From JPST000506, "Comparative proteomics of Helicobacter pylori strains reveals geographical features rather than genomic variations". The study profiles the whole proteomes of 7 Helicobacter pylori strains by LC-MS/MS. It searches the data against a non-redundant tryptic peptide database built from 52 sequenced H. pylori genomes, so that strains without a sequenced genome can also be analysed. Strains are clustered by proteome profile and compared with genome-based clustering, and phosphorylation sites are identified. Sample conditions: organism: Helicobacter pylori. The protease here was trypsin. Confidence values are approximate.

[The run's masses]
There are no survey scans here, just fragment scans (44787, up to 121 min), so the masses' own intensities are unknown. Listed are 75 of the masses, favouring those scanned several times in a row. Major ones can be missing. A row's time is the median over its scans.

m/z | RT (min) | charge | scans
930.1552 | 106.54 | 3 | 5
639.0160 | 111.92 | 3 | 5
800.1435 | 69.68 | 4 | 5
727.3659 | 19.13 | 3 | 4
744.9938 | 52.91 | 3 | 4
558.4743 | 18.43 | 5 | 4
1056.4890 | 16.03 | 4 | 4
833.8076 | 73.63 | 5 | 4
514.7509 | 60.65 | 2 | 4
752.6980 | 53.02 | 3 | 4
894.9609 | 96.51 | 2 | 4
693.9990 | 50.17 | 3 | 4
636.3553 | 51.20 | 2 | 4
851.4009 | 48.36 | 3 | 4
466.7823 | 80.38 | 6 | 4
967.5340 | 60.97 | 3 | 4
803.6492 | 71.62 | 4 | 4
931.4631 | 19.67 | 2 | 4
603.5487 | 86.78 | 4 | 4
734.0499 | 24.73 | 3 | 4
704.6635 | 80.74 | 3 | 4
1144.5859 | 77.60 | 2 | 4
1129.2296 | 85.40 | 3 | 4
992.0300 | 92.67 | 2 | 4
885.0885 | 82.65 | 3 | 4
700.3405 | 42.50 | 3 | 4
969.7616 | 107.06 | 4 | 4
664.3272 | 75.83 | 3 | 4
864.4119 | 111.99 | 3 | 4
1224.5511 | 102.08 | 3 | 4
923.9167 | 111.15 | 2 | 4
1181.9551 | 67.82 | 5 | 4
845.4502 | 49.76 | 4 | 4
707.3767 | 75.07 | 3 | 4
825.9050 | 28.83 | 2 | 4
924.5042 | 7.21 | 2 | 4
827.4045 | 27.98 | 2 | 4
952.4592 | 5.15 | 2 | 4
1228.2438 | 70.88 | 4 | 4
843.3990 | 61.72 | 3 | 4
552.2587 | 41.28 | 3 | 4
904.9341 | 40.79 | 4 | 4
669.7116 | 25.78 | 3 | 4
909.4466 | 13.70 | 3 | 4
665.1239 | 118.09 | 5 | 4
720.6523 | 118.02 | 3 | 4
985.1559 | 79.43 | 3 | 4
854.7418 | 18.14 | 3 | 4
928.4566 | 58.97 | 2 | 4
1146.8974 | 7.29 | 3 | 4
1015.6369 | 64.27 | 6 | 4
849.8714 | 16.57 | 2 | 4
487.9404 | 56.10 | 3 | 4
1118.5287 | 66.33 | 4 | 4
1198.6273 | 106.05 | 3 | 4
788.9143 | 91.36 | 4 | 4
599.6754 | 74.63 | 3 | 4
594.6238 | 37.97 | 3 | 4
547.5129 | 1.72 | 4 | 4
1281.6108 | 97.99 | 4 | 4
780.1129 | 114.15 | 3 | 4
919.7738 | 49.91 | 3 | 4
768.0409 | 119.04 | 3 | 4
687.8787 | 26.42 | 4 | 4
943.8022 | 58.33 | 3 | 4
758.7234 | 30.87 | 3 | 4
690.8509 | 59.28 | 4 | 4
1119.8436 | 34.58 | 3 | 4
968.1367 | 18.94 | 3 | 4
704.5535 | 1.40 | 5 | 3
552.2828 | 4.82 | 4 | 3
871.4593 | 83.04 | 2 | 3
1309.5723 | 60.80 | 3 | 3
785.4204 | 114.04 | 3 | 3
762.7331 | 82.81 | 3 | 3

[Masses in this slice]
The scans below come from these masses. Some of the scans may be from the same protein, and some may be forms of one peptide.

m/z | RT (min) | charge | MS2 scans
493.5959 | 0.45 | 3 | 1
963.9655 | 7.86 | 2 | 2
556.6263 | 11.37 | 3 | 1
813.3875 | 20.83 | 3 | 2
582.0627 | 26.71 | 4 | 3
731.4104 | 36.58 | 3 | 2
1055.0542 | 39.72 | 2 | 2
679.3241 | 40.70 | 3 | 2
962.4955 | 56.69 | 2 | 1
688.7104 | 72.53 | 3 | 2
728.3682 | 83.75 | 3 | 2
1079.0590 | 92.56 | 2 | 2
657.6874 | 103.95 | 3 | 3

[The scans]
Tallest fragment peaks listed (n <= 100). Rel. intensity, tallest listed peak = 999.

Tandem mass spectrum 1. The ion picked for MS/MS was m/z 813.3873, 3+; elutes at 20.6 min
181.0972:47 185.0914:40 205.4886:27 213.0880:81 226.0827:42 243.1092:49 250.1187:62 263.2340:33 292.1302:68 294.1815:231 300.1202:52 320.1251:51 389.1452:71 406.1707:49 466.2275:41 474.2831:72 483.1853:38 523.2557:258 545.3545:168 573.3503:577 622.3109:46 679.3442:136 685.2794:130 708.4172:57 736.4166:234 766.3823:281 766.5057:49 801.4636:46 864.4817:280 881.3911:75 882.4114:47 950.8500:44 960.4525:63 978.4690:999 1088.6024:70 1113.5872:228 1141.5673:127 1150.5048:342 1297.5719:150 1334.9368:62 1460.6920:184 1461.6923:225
Annotation: 294.1815 -> y2; 466.2275 -> y4; 523.2557 -> y5; 622.3109 -> y6; 679.3442 -> y7; 766.3823 -> y8; 881.3911 -> y9; 978.4690 -> y10; 1150.5048 -> y12; 1297.5719 -> y13; 474.2831 -> b4; 573.3503 -> b5; 736.4166 -> b6; 864.4817 -> b7; 1141.5673 -> b9; 1460.6920 -> b12; 960.4525 -> y10-H2O; 545.3545 -> a5; 708.4172 -> a6; 1113.5872 -> a9; 185.0914 -> int DP-CO; 213.0880 -> int DP; 243.1092 -> int QN; 292.1302 -> int YQ; 300.1202 -> int PDS; 320.1251 -> int FGD; 406.1707 -> int YQN; 483.1853 -> int YFGD; 1461.6923 -> b12 iso1
Putative peptide: R[+14.0157]FGVVYQNYFGDPDSGVGGDFK (fairly confident)

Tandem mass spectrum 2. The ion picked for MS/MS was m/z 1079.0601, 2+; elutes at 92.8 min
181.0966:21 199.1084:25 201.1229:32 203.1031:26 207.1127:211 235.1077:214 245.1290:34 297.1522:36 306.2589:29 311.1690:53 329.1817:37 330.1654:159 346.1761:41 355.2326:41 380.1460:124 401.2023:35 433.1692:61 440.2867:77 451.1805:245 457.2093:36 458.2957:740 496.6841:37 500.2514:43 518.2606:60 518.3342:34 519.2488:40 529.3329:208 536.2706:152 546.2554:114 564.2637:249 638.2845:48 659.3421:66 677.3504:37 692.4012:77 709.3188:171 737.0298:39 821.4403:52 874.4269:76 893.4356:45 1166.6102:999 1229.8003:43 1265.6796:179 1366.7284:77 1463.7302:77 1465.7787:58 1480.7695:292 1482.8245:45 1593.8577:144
Annotation: 458.2957 -> y4; 529.3329 -> y5; 692.4012 -> y6; 821.4403 -> y7; 1166.6102 -> y10; 1265.6796 -> y11; 1366.7284 -> y12; 1480.7695 -> y13; 1593.8577 -> y14; 235.1077 -> b2; 451.1805 -> b4; 564.2637 -> b5; 677.3504 -> b6; 440.2867 -> y4-H2O; 1463.7302 -> y13-NH3; 433.1692 -> b4-H2O; 546.2554 -> b5-H2O; 659.3421 -> b6-H2O; 874.4269 -> b8-H2O; 207.1127 -> a2; 536.2706 -> a5; 181.0966 -> int PT-H2O; 199.1084 -> int PT; 201.1229 -> int TV; 245.1290 -> int PF; 311.1690 -> int LNT-H2O; 329.1817 -> int LNT; 330.1654 -> int TDI; 346.1761 -> int PFT; 380.1460 -> int YTD; 638.2845 -> int PFTQ[+0.9840]Y; 709.3188 -> int PFTQ[+0.9840]YA
Putative peptide: AYTDILNTVPFTQ[+0.9840]YAPTIK (confident)

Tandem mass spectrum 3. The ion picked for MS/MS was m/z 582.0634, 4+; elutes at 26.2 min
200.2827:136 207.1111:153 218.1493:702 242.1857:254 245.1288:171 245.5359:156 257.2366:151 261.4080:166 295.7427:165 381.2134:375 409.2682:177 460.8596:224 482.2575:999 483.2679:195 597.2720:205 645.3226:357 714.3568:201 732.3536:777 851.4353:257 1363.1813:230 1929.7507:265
Annotation: 218.1493 -> y2; 381.2134 -> y3; 482.2575 -> y4; 645.3226 -> y5; 732.3536 -> y6; 242.1857 -> b2; 245.1288 -> int PF
Putative peptide: KLPFVSPHQFILDASYTYAK (fairly confident)

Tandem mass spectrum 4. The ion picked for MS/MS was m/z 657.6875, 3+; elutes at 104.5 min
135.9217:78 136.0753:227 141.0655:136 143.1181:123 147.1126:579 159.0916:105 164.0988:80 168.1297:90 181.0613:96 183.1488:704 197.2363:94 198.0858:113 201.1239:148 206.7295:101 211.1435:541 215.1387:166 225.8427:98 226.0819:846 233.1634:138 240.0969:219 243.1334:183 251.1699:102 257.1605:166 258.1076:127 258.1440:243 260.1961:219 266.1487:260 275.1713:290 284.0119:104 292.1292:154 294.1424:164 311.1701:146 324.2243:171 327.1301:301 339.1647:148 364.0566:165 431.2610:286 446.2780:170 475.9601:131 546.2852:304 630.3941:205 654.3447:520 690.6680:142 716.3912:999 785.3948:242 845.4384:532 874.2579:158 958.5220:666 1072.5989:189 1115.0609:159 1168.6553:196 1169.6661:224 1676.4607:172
Annotation: 147.1126 -> y1; 275.1713 -> y2; 431.2610 -> y4; 546.2852 -> y5; 716.3912 -> y7; 845.4384 -> y8; 958.5220 -> y9; 1168.6553 -> y11; 258.1076 -> b2; 257.1605 -> y2-H2O; 258.1440 -> y2-NH3; 240.0969 -> b2-H2O; 327.1301 -> b3-H2O; 654.3447 -> b6-H2O; 785.3948 -> b7-H2O; 183.1488 -> int PL-CO; 201.1239 -> int SI; 211.1435 -> int PL; 215.1387 -> int IT; 243.1334 -> int LE; 1169.6661 -> y11 iso1
Putative peptide: EQSIITMPLLEGLDGVQK (confident)

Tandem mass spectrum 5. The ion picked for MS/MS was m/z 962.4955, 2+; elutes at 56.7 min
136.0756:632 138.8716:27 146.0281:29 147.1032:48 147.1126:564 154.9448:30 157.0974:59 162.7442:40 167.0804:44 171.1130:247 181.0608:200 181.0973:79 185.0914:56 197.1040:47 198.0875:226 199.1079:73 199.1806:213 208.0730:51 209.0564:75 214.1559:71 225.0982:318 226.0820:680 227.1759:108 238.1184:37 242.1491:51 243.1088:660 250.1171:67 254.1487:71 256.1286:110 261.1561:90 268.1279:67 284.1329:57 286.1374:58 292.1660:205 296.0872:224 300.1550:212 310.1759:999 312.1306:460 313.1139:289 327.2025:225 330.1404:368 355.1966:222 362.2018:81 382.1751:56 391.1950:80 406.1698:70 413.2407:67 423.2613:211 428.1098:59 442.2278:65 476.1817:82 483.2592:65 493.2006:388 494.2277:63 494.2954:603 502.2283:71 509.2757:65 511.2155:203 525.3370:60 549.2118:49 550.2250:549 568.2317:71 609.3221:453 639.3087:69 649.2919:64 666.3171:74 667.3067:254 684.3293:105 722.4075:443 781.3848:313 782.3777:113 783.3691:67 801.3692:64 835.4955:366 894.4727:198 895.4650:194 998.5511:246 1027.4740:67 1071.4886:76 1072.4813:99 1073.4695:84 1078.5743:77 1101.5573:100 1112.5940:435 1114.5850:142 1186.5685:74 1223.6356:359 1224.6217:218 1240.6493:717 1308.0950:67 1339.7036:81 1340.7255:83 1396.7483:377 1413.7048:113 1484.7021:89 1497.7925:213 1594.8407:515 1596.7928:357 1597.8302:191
Annotation: 147.1126 -> y1; 310.1759 -> y2; 423.2613 -> y3; 494.2954 -> y4; 609.3221 -> y5; 722.4075 -> y6; 835.4955 -> y7; 998.5511 -> y8; 1112.5940 -> y9; 1240.6493 -> y10; 1339.7036 -> y11; 1396.7483 -> y12; 1497.7925 -> y13; 1594.8407 -> y14; 243.1088 -> b2; 330.1404 -> b3; 684.3293 -> b7; 292.1660 -> y2-H2O; 1223.6356 -> y10-NH3; 225.0982 -> b2-H2O; 226.0820 -> b2-NH3; 312.1306 -> b3-H2O; 313.1139 -> b3-NH3; 511.2155 -> b5-NH3; 568.2317 -> b6-NH3; 666.3171 -> b7-H2O; 667.3067 -> b7-NH3; 1071.4886 -> b10-H2O; 1072.4813 -> b10-NH3; 1484.7021 -> b14-NH3; 1596.7928 -> b15-H2O; 157.0974 -> int GV; 167.0804 -> int SP-H2O; 171.1130 -> int PT-CO; 181.0973 -> int PT-H2O; 185.0914 -> int SP; 199.1079 -> int PT; 199.1806 -> int LL-CO; 227.1759 -> int LL; 238.1184 -> int PTG-H2O; 256.1286 -> int PTG; 268.1279 -> int SPT-H2O; 286.1374 -> int SPT; 300.1550 -> int LDA; 355.1966 -> int PTGV; 391.1950 -> int NYL; 406.1698 -> int QNY; 413.2407 -> int LLDA; 483.2592 -> int PTGVQ; 136.0756 -> imm Y
Putative peptide: QNSPTGVQNYLLDAIYK (confident)

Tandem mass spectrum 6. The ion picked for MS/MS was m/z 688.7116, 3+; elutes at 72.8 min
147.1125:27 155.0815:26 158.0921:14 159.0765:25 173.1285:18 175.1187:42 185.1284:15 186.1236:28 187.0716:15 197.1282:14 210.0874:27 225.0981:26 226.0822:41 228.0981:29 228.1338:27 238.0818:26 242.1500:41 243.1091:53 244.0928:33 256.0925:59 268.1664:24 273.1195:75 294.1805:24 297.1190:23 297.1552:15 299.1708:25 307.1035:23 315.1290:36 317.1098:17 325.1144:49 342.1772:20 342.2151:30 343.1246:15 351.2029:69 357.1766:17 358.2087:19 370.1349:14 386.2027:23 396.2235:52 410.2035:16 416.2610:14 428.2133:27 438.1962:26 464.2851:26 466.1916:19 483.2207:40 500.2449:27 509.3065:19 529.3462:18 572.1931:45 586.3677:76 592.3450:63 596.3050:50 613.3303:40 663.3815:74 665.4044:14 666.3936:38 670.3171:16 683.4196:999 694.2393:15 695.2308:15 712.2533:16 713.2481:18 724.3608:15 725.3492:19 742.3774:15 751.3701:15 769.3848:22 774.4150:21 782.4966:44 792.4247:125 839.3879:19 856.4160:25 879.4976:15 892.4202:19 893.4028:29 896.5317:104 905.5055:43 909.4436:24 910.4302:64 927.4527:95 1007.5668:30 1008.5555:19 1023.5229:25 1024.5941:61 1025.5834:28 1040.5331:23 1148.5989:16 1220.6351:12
Annotation: 175.1187 -> y1; 416.2610 -> y3; 529.3462 -> y4; 586.3677 -> y5; 683.4196 -> y6; 342.2151 -> y6 2+; 896.5317 -> y8; 1024.5941 -> y9; 159.0765 -> b2; 273.1195 -> b3; 386.2027 -> b4; 500.2449 -> b5; 613.3303 -> b6; 742.3774 -> b7; 856.4160 -> b8; 927.4527 -> b9; 1040.5331 -> b10; 158.0921 -> y1-NH3; 666.3936 -> y6-NH3; 879.4976 -> y8-NH3; 1007.5668 -> y9-NH3; 256.0925 -> b3-NH3; 483.2207 -> b5-NH3; 596.3050 -> b6-NH3; 724.3608 -> b7-H2O; 725.3492 -> b7-NH3; 839.3879 -> b8-NH3; 909.4436 -> b9-H2O; 910.4302 -> b9-NH3; 358.2087 -> a4; 155.0815 -> int PG; 185.1284 -> int AL; 197.1282 -> int VP; 226.0822 -> int EN-H2O; 228.1338 -> int NL; 242.1500 -> int LQ; 243.1091 -> int QN; 244.0928 -> int EN; 268.1664 -> int PGL; 297.1190 -> int ENA-H2O; 299.1708 -> int NAL; 315.1290 -> int ENA; 342.1772 -> int NLN; 357.1766 -> int NIE; 396.2235 -> int PGLQ; 428.2133 -> int IENA; 509.3065 -> int PGLQI
Putative peptide: TGNLNIENALQNVPGLQIR (tentative) / TGNLNIENALQNVPGIQIR (doubtful)
Leucine and isoleucine cannot be told apart here.

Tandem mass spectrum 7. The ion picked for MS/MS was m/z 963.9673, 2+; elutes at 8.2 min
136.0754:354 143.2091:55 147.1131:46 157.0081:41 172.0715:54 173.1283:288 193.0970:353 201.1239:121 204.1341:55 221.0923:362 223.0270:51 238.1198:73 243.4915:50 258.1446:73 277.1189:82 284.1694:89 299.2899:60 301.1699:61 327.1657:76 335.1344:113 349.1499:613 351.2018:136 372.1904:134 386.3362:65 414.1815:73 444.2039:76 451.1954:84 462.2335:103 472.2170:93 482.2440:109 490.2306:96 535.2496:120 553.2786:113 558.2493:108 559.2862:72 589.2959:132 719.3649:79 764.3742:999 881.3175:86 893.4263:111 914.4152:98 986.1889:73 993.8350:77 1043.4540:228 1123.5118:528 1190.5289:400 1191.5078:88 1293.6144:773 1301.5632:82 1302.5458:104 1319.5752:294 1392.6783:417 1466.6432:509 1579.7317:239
Annotation: 147.1131 -> y1; 204.1341 -> y2; 351.2018 -> y3; 482.2440 -> y4; 553.2786 -> y5; 764.3742 -> y7; 893.4263 -> y8; 1123.5118 -> y10; 1293.6144 -> y12; 1392.6783 -> y13; 201.1239 -> b2; 258.1446 -> b3; 372.1904 -> b4; 535.2496 -> b5; 173.1283 -> a2; 172.0715 -> int GN; 335.1344 -> int GNY; 414.1815 -> int PNAM; 136.0754 -> imm Y
Putative peptide: SLGNYVGITEEPNAMFGK (confident)

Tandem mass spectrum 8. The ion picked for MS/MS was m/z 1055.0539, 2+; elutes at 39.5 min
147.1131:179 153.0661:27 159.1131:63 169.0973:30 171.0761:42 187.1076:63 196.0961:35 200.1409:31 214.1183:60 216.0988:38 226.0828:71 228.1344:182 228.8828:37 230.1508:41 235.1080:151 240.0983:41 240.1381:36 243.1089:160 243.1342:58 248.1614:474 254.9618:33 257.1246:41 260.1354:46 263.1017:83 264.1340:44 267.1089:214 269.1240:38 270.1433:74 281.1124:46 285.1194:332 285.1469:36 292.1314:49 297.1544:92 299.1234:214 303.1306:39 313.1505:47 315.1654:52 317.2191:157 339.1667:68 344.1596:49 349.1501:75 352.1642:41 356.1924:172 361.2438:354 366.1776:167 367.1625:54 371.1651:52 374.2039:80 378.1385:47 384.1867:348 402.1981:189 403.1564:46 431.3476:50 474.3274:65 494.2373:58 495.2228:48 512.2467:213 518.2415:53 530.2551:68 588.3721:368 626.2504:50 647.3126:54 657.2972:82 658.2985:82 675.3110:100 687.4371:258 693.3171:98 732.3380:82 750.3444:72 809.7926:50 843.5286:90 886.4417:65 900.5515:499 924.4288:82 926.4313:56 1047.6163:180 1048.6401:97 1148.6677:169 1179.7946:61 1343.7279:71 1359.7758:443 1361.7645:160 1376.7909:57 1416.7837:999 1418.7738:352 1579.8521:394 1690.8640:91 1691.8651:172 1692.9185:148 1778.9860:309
Annotation: 147.1131 -> y1; 248.1614 -> y2; 361.2438 -> y3; 474.3274 -> y4; 588.3721 -> y5; 687.4371 -> y6; 843.5286 -> y8; 900.5515 -> y9; 1047.6163 -> y10; 1148.6677 -> y11; 1359.7758 -> y13; 1416.7837 -> y14; 1579.8521 -> y15; 216.0988 -> b3; 303.1306 -> b4; 402.1981 -> b5; 530.2551 -> b6; 693.3171 -> b7; 750.3444 -> b8; 230.1508 -> y2-H2O; 1690.8640 -> y16-NH3; 285.1194 -> b4-H2O; 384.1867 -> b5-H2O; 512.2467 -> b6-H2O; 675.3110 -> b7-H2O; 732.3380 -> b8-H2O; 374.2039 -> a5; 159.1131 -> int SV-CO; 169.0973 -> int SV-H2O; 187.1076 -> int SV; 200.1409 -> int VQ-CO; 214.1183 -> int VN; 228.1344 -> int VQ; 264.1340 -> int QY-CO; 269.1240 -> int GPN; 292.1314 -> int QY; 297.1544 -> int SVQ-H2O; 313.1505 -> int PNT; 315.1654 -> int SVQ; 349.1501 -> int QYG; 1691.8651 -> y16-NH3 iso1
Putative peptide: GGTSVQYGPNTFGGVVNIITK (confident)

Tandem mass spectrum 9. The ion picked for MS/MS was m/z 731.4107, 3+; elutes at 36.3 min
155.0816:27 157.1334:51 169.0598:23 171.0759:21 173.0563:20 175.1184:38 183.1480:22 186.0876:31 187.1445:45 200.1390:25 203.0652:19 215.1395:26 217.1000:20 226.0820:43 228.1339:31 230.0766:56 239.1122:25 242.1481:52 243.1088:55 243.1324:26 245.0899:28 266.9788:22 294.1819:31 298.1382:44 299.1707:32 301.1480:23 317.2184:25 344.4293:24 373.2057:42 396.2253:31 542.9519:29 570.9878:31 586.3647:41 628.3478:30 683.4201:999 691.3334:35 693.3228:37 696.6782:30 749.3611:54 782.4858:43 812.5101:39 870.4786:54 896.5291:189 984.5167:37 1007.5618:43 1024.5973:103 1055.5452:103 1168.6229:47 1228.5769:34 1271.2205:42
Annotation: 175.1184 -> y1; 586.3647 -> y5; 683.4201 -> y6; 782.4858 -> y7; 896.5291 -> y8; 1024.5973 -> y9; 628.3478 -> b6; 870.4786 -> b8; 984.5167 -> b9; 1055.5452 -> b10; 1168.6229 -> b11; 1007.5618 -> y9-NH3; 155.0816 -> int PG; 186.0876 -> int NA; 200.1390 -> int NL-CO; 215.1395 -> int IE-CO; 228.1339 -> int NL; 242.1481 -> int LQ; 243.1088 -> int QN; 243.1324 -> int IE; 299.1707 -> int NAL; 396.2253 -> int PGLQ
Putative peptide: KTGNLNIENALQNVPGLQIR (tentative) / KTGNLNIENALQNVPGIQIR (doubtful)
Leucine and isoleucine cannot be told apart here.

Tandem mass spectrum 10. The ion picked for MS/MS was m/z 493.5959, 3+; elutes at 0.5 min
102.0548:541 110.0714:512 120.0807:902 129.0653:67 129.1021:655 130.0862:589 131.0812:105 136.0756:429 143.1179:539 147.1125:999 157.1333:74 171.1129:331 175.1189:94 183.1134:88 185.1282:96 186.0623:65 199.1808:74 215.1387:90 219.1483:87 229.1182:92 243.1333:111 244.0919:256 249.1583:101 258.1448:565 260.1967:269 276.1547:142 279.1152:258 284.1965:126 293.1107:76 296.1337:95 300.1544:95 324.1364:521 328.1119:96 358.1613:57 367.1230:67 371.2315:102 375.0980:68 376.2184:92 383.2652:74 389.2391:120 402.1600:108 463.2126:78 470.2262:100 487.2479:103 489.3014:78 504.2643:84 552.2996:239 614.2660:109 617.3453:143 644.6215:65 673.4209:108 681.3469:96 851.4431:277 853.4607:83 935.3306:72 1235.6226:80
Annotation: 147.1125 -> y1; 276.1547 -> y2; 389.2391 -> y3; 552.2996 -> y4; 681.3469 -> y5; 851.4431 -> y7; 402.1600 -> b4; 129.1021 -> y1-H2O; 130.0862 -> y1-NH3; 258.1448 -> y2-H2O; 371.2315 -> y3-H2O; 131.0812 -> a2; 284.1965 -> int IIG; 300.1544 -> int GLE; 102.0548 -> imm E; 136.0756 -> imm Y
Putative peptide: GTNEIIGLEYIEK (confident)

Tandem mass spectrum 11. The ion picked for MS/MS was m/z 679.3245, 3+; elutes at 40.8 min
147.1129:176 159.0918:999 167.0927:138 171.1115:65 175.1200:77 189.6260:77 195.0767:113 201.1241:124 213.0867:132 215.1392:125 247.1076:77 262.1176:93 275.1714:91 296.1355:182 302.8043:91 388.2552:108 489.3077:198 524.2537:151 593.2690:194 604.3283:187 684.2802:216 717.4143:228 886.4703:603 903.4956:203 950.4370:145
Annotation: 147.1129 -> y1; 275.1714 -> y3; 388.2552 -> y4; 489.3077 -> y5; 604.3283 -> y6; 717.4143 -> y7; 903.4956 -> y8; 296.1355 -> b2; 684.2802 -> b5; 201.1241 -> y2-NH3; 886.4703 -> y8-NH3; 167.0927 -> a1; 171.1115 -> int LG; 215.1392 -> int TL; 262.1176 -> int FN; 159.0918 -> imm W
Putative peptide: [+57.0215]-HTEVC[+57.0215]FNSTWLDTLGAK (tentative) / H[+57.0215]TEVC[+57.0215]FNSTWLDTLGAK (doubtful)
The fragments leave the site open.

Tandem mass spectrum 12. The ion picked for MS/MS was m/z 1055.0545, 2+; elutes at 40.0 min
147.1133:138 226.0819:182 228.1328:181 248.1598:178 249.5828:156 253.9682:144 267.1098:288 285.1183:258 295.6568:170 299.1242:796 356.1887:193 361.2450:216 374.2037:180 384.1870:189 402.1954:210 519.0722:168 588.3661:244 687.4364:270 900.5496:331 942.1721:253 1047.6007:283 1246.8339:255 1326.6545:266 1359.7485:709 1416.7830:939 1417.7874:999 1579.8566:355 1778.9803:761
The same precursor as scan 8. Recurring here: scan 8's y3, y5, y6, y9, y10, y13, y14 and y15.
Annotation: 147.1133 -> y1; 248.1598 -> y2; 361.2450 -> y3; 588.3661 -> y5; 687.4364 -> y6; 900.5496 -> y9; 1047.6007 -> y10; 1359.7485 -> y13; 1416.7830 -> y14; 1579.8566 -> y15; 402.1954 -> b5; 285.1183 -> b4-H2O; 384.1870 -> b5-H2O; 374.2037 -> a5; 228.1328 -> int VQ; 1417.7874 -> y14 iso1
Putative peptide: GGTSVQYGPNTFGGVVNIITK (confident)

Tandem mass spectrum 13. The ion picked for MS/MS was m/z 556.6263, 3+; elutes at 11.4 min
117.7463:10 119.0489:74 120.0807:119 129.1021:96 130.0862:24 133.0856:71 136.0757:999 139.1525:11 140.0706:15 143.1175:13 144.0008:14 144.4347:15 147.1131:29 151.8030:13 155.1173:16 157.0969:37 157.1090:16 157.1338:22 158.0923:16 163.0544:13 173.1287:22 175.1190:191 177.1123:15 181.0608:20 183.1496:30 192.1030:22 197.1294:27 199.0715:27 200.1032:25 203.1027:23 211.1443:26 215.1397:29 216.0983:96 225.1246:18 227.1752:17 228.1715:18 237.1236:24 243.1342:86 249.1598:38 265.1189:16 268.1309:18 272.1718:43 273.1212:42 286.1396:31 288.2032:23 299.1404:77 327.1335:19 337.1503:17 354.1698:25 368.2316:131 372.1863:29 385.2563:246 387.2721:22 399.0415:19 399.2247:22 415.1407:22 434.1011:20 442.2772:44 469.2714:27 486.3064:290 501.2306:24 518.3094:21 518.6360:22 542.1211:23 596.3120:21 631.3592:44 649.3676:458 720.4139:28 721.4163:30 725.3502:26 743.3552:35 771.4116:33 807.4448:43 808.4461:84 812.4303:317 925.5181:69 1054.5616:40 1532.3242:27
Annotation: 175.1190 -> y1; 288.2032 -> y2; 385.2563 -> y3; 486.3064 -> y4; 649.3676 -> y5; 812.4303 -> y6; 925.5181 -> y7; 1054.5616 -> y8; 216.0983 -> b2; 273.1212 -> b3; 372.1863 -> b4; 501.2306 -> b5; 743.3552 -> b7; 157.1090 -> y1-H2O; 158.0923 -> y1-NH3; 368.2316 -> y3-NH3; 631.3592 -> y5-H2O; 199.0715 -> b2-NH3; 725.3502 -> b7-H2O; 129.1021 -> int GV-CO; 157.0969 -> int GV; 183.1496 -> int PI-CO; 211.1443 -> int PI; 215.1397 -> int EL-CO; 225.1246 -> int EL-H2O; 237.1236 -> int YT-CO; 243.1342 -> int EL; 265.1189 -> int YT; 268.1309 -> int GVE-H2O; 286.1396 -> int GVE; 299.1404 -> int YY-CO; 327.1335 -> int YY; 399.2247 -> int GVEL; 136.0757 -> imm Y
Putative peptide: SQGVELELYYTPIR (confident)

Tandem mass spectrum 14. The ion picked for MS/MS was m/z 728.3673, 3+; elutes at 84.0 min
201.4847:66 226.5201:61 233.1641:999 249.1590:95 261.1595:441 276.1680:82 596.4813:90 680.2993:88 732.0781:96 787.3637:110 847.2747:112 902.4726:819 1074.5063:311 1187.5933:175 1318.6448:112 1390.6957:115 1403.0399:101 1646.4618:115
Annotation: 276.1680 -> y2; 902.4726 -> y8; 1074.5063 -> y10; 1187.5933 -> y11; 1318.6448 -> y12; 261.1595 -> b2; 233.1641 -> a2
Putative peptide: FLIGDFTAMIGDPTGKNETR (fairly confident)

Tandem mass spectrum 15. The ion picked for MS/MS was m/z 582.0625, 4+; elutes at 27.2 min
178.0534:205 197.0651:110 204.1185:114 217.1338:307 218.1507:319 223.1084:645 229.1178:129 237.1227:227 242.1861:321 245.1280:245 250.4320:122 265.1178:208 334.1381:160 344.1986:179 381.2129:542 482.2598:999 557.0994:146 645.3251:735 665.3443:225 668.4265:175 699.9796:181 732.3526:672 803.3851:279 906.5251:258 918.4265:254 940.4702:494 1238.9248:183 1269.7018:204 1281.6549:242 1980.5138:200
The same precursor as scan 3. Shared peaks include scan 3's b2, y2, y3, y4, y5 and y6.
Annotation: 218.1507 -> y2; 381.2129 -> y3; 482.2598 -> y4; 645.3251 -> y5; 732.3526 -> y6; 803.3851 -> y7; 918.4265 -> y8; 242.1861 -> b2; 906.5251 -> b8; 217.1338 -> int PF-CO; 229.1178 -> int LD; 237.1227 -> int YT-CO; 245.1280 -> int PF; 265.1178 -> int YT; 344.1986 -> int PFV; 665.3443 -> int PFVSPH
Putative peptide: KLPFVSPHQFILDASYTYAK (fairly confident)

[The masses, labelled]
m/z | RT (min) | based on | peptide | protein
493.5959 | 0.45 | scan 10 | GTNEIIGLEYIEK | tyrS
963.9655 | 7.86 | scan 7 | SLGNYVGITEEPNAMFGK | tyrS
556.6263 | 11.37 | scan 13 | SQGVELELYYTPIR | TonB-dependent receptor family protein (A0A7K1P0Z6)
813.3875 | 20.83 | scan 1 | R[+14.0157]FGVVYQNYFGDPDSGVGGDFK | TonB-dependent receptor family protein (A0A7K1P0Z6)
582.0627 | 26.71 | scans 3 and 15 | KLPFVSPHQFILDASYTYAK | TonB-dependent receptor family protein (A0A7K1P0Z6)
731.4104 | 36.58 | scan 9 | KTGNLNIENALQNVPGLQIR (I or L uncertain) | TonB-dependent receptor family protein (A0A7K1P0Z6)
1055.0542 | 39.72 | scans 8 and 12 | GGTSVQYGPNTFGGVVNIITK | TonB-dependent receptor family protein (A0A7K1P0Z6)
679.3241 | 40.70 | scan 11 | [+57.0215]-HTEVC[+57.0215]FNSTWLDTLGAK (only a guess) | a variant or close relative of tyrS, if the peptide is right
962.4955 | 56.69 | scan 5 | QNSPTGVQNYLLDAIYK | TonB-dependent receptor family protein (A0A7K1P0Z6)
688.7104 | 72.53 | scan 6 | TGNLNIENALQNVPGLQIR (I or L uncertain) | TonB-dependent receptor family protein (A0A7K1P0Z6)
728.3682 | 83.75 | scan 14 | FLIGDFTAMIGDPTGKNETR | tyrS
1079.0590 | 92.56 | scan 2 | AYTDILNTVPFTQ[+0.9840]YAPTIK | TonB-dependent receptor family protein (A0A7K1P0Z6)
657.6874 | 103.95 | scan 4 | EQSIITMPLLEGLDGVQK | a variant or close relative of tyrS

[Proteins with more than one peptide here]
- Scans 1, 2, 3, 5, 6, 8, 9, 12, 13 and 15: 8 peptides of TonB-dependent receptor family protein (F7218_04630, A0A7K1P0Z6). These scans cover residues 76-95, 159-179, 254-270, 319-340, 613-626, 664-683 and 696-714 of its 790 residues.
- Scans 4, 7, 10 and 14: 4 peptides of Tyrosine--tRNA ligase (tyrS, P56417) or of its close relatives. Scan 11 may belong here too.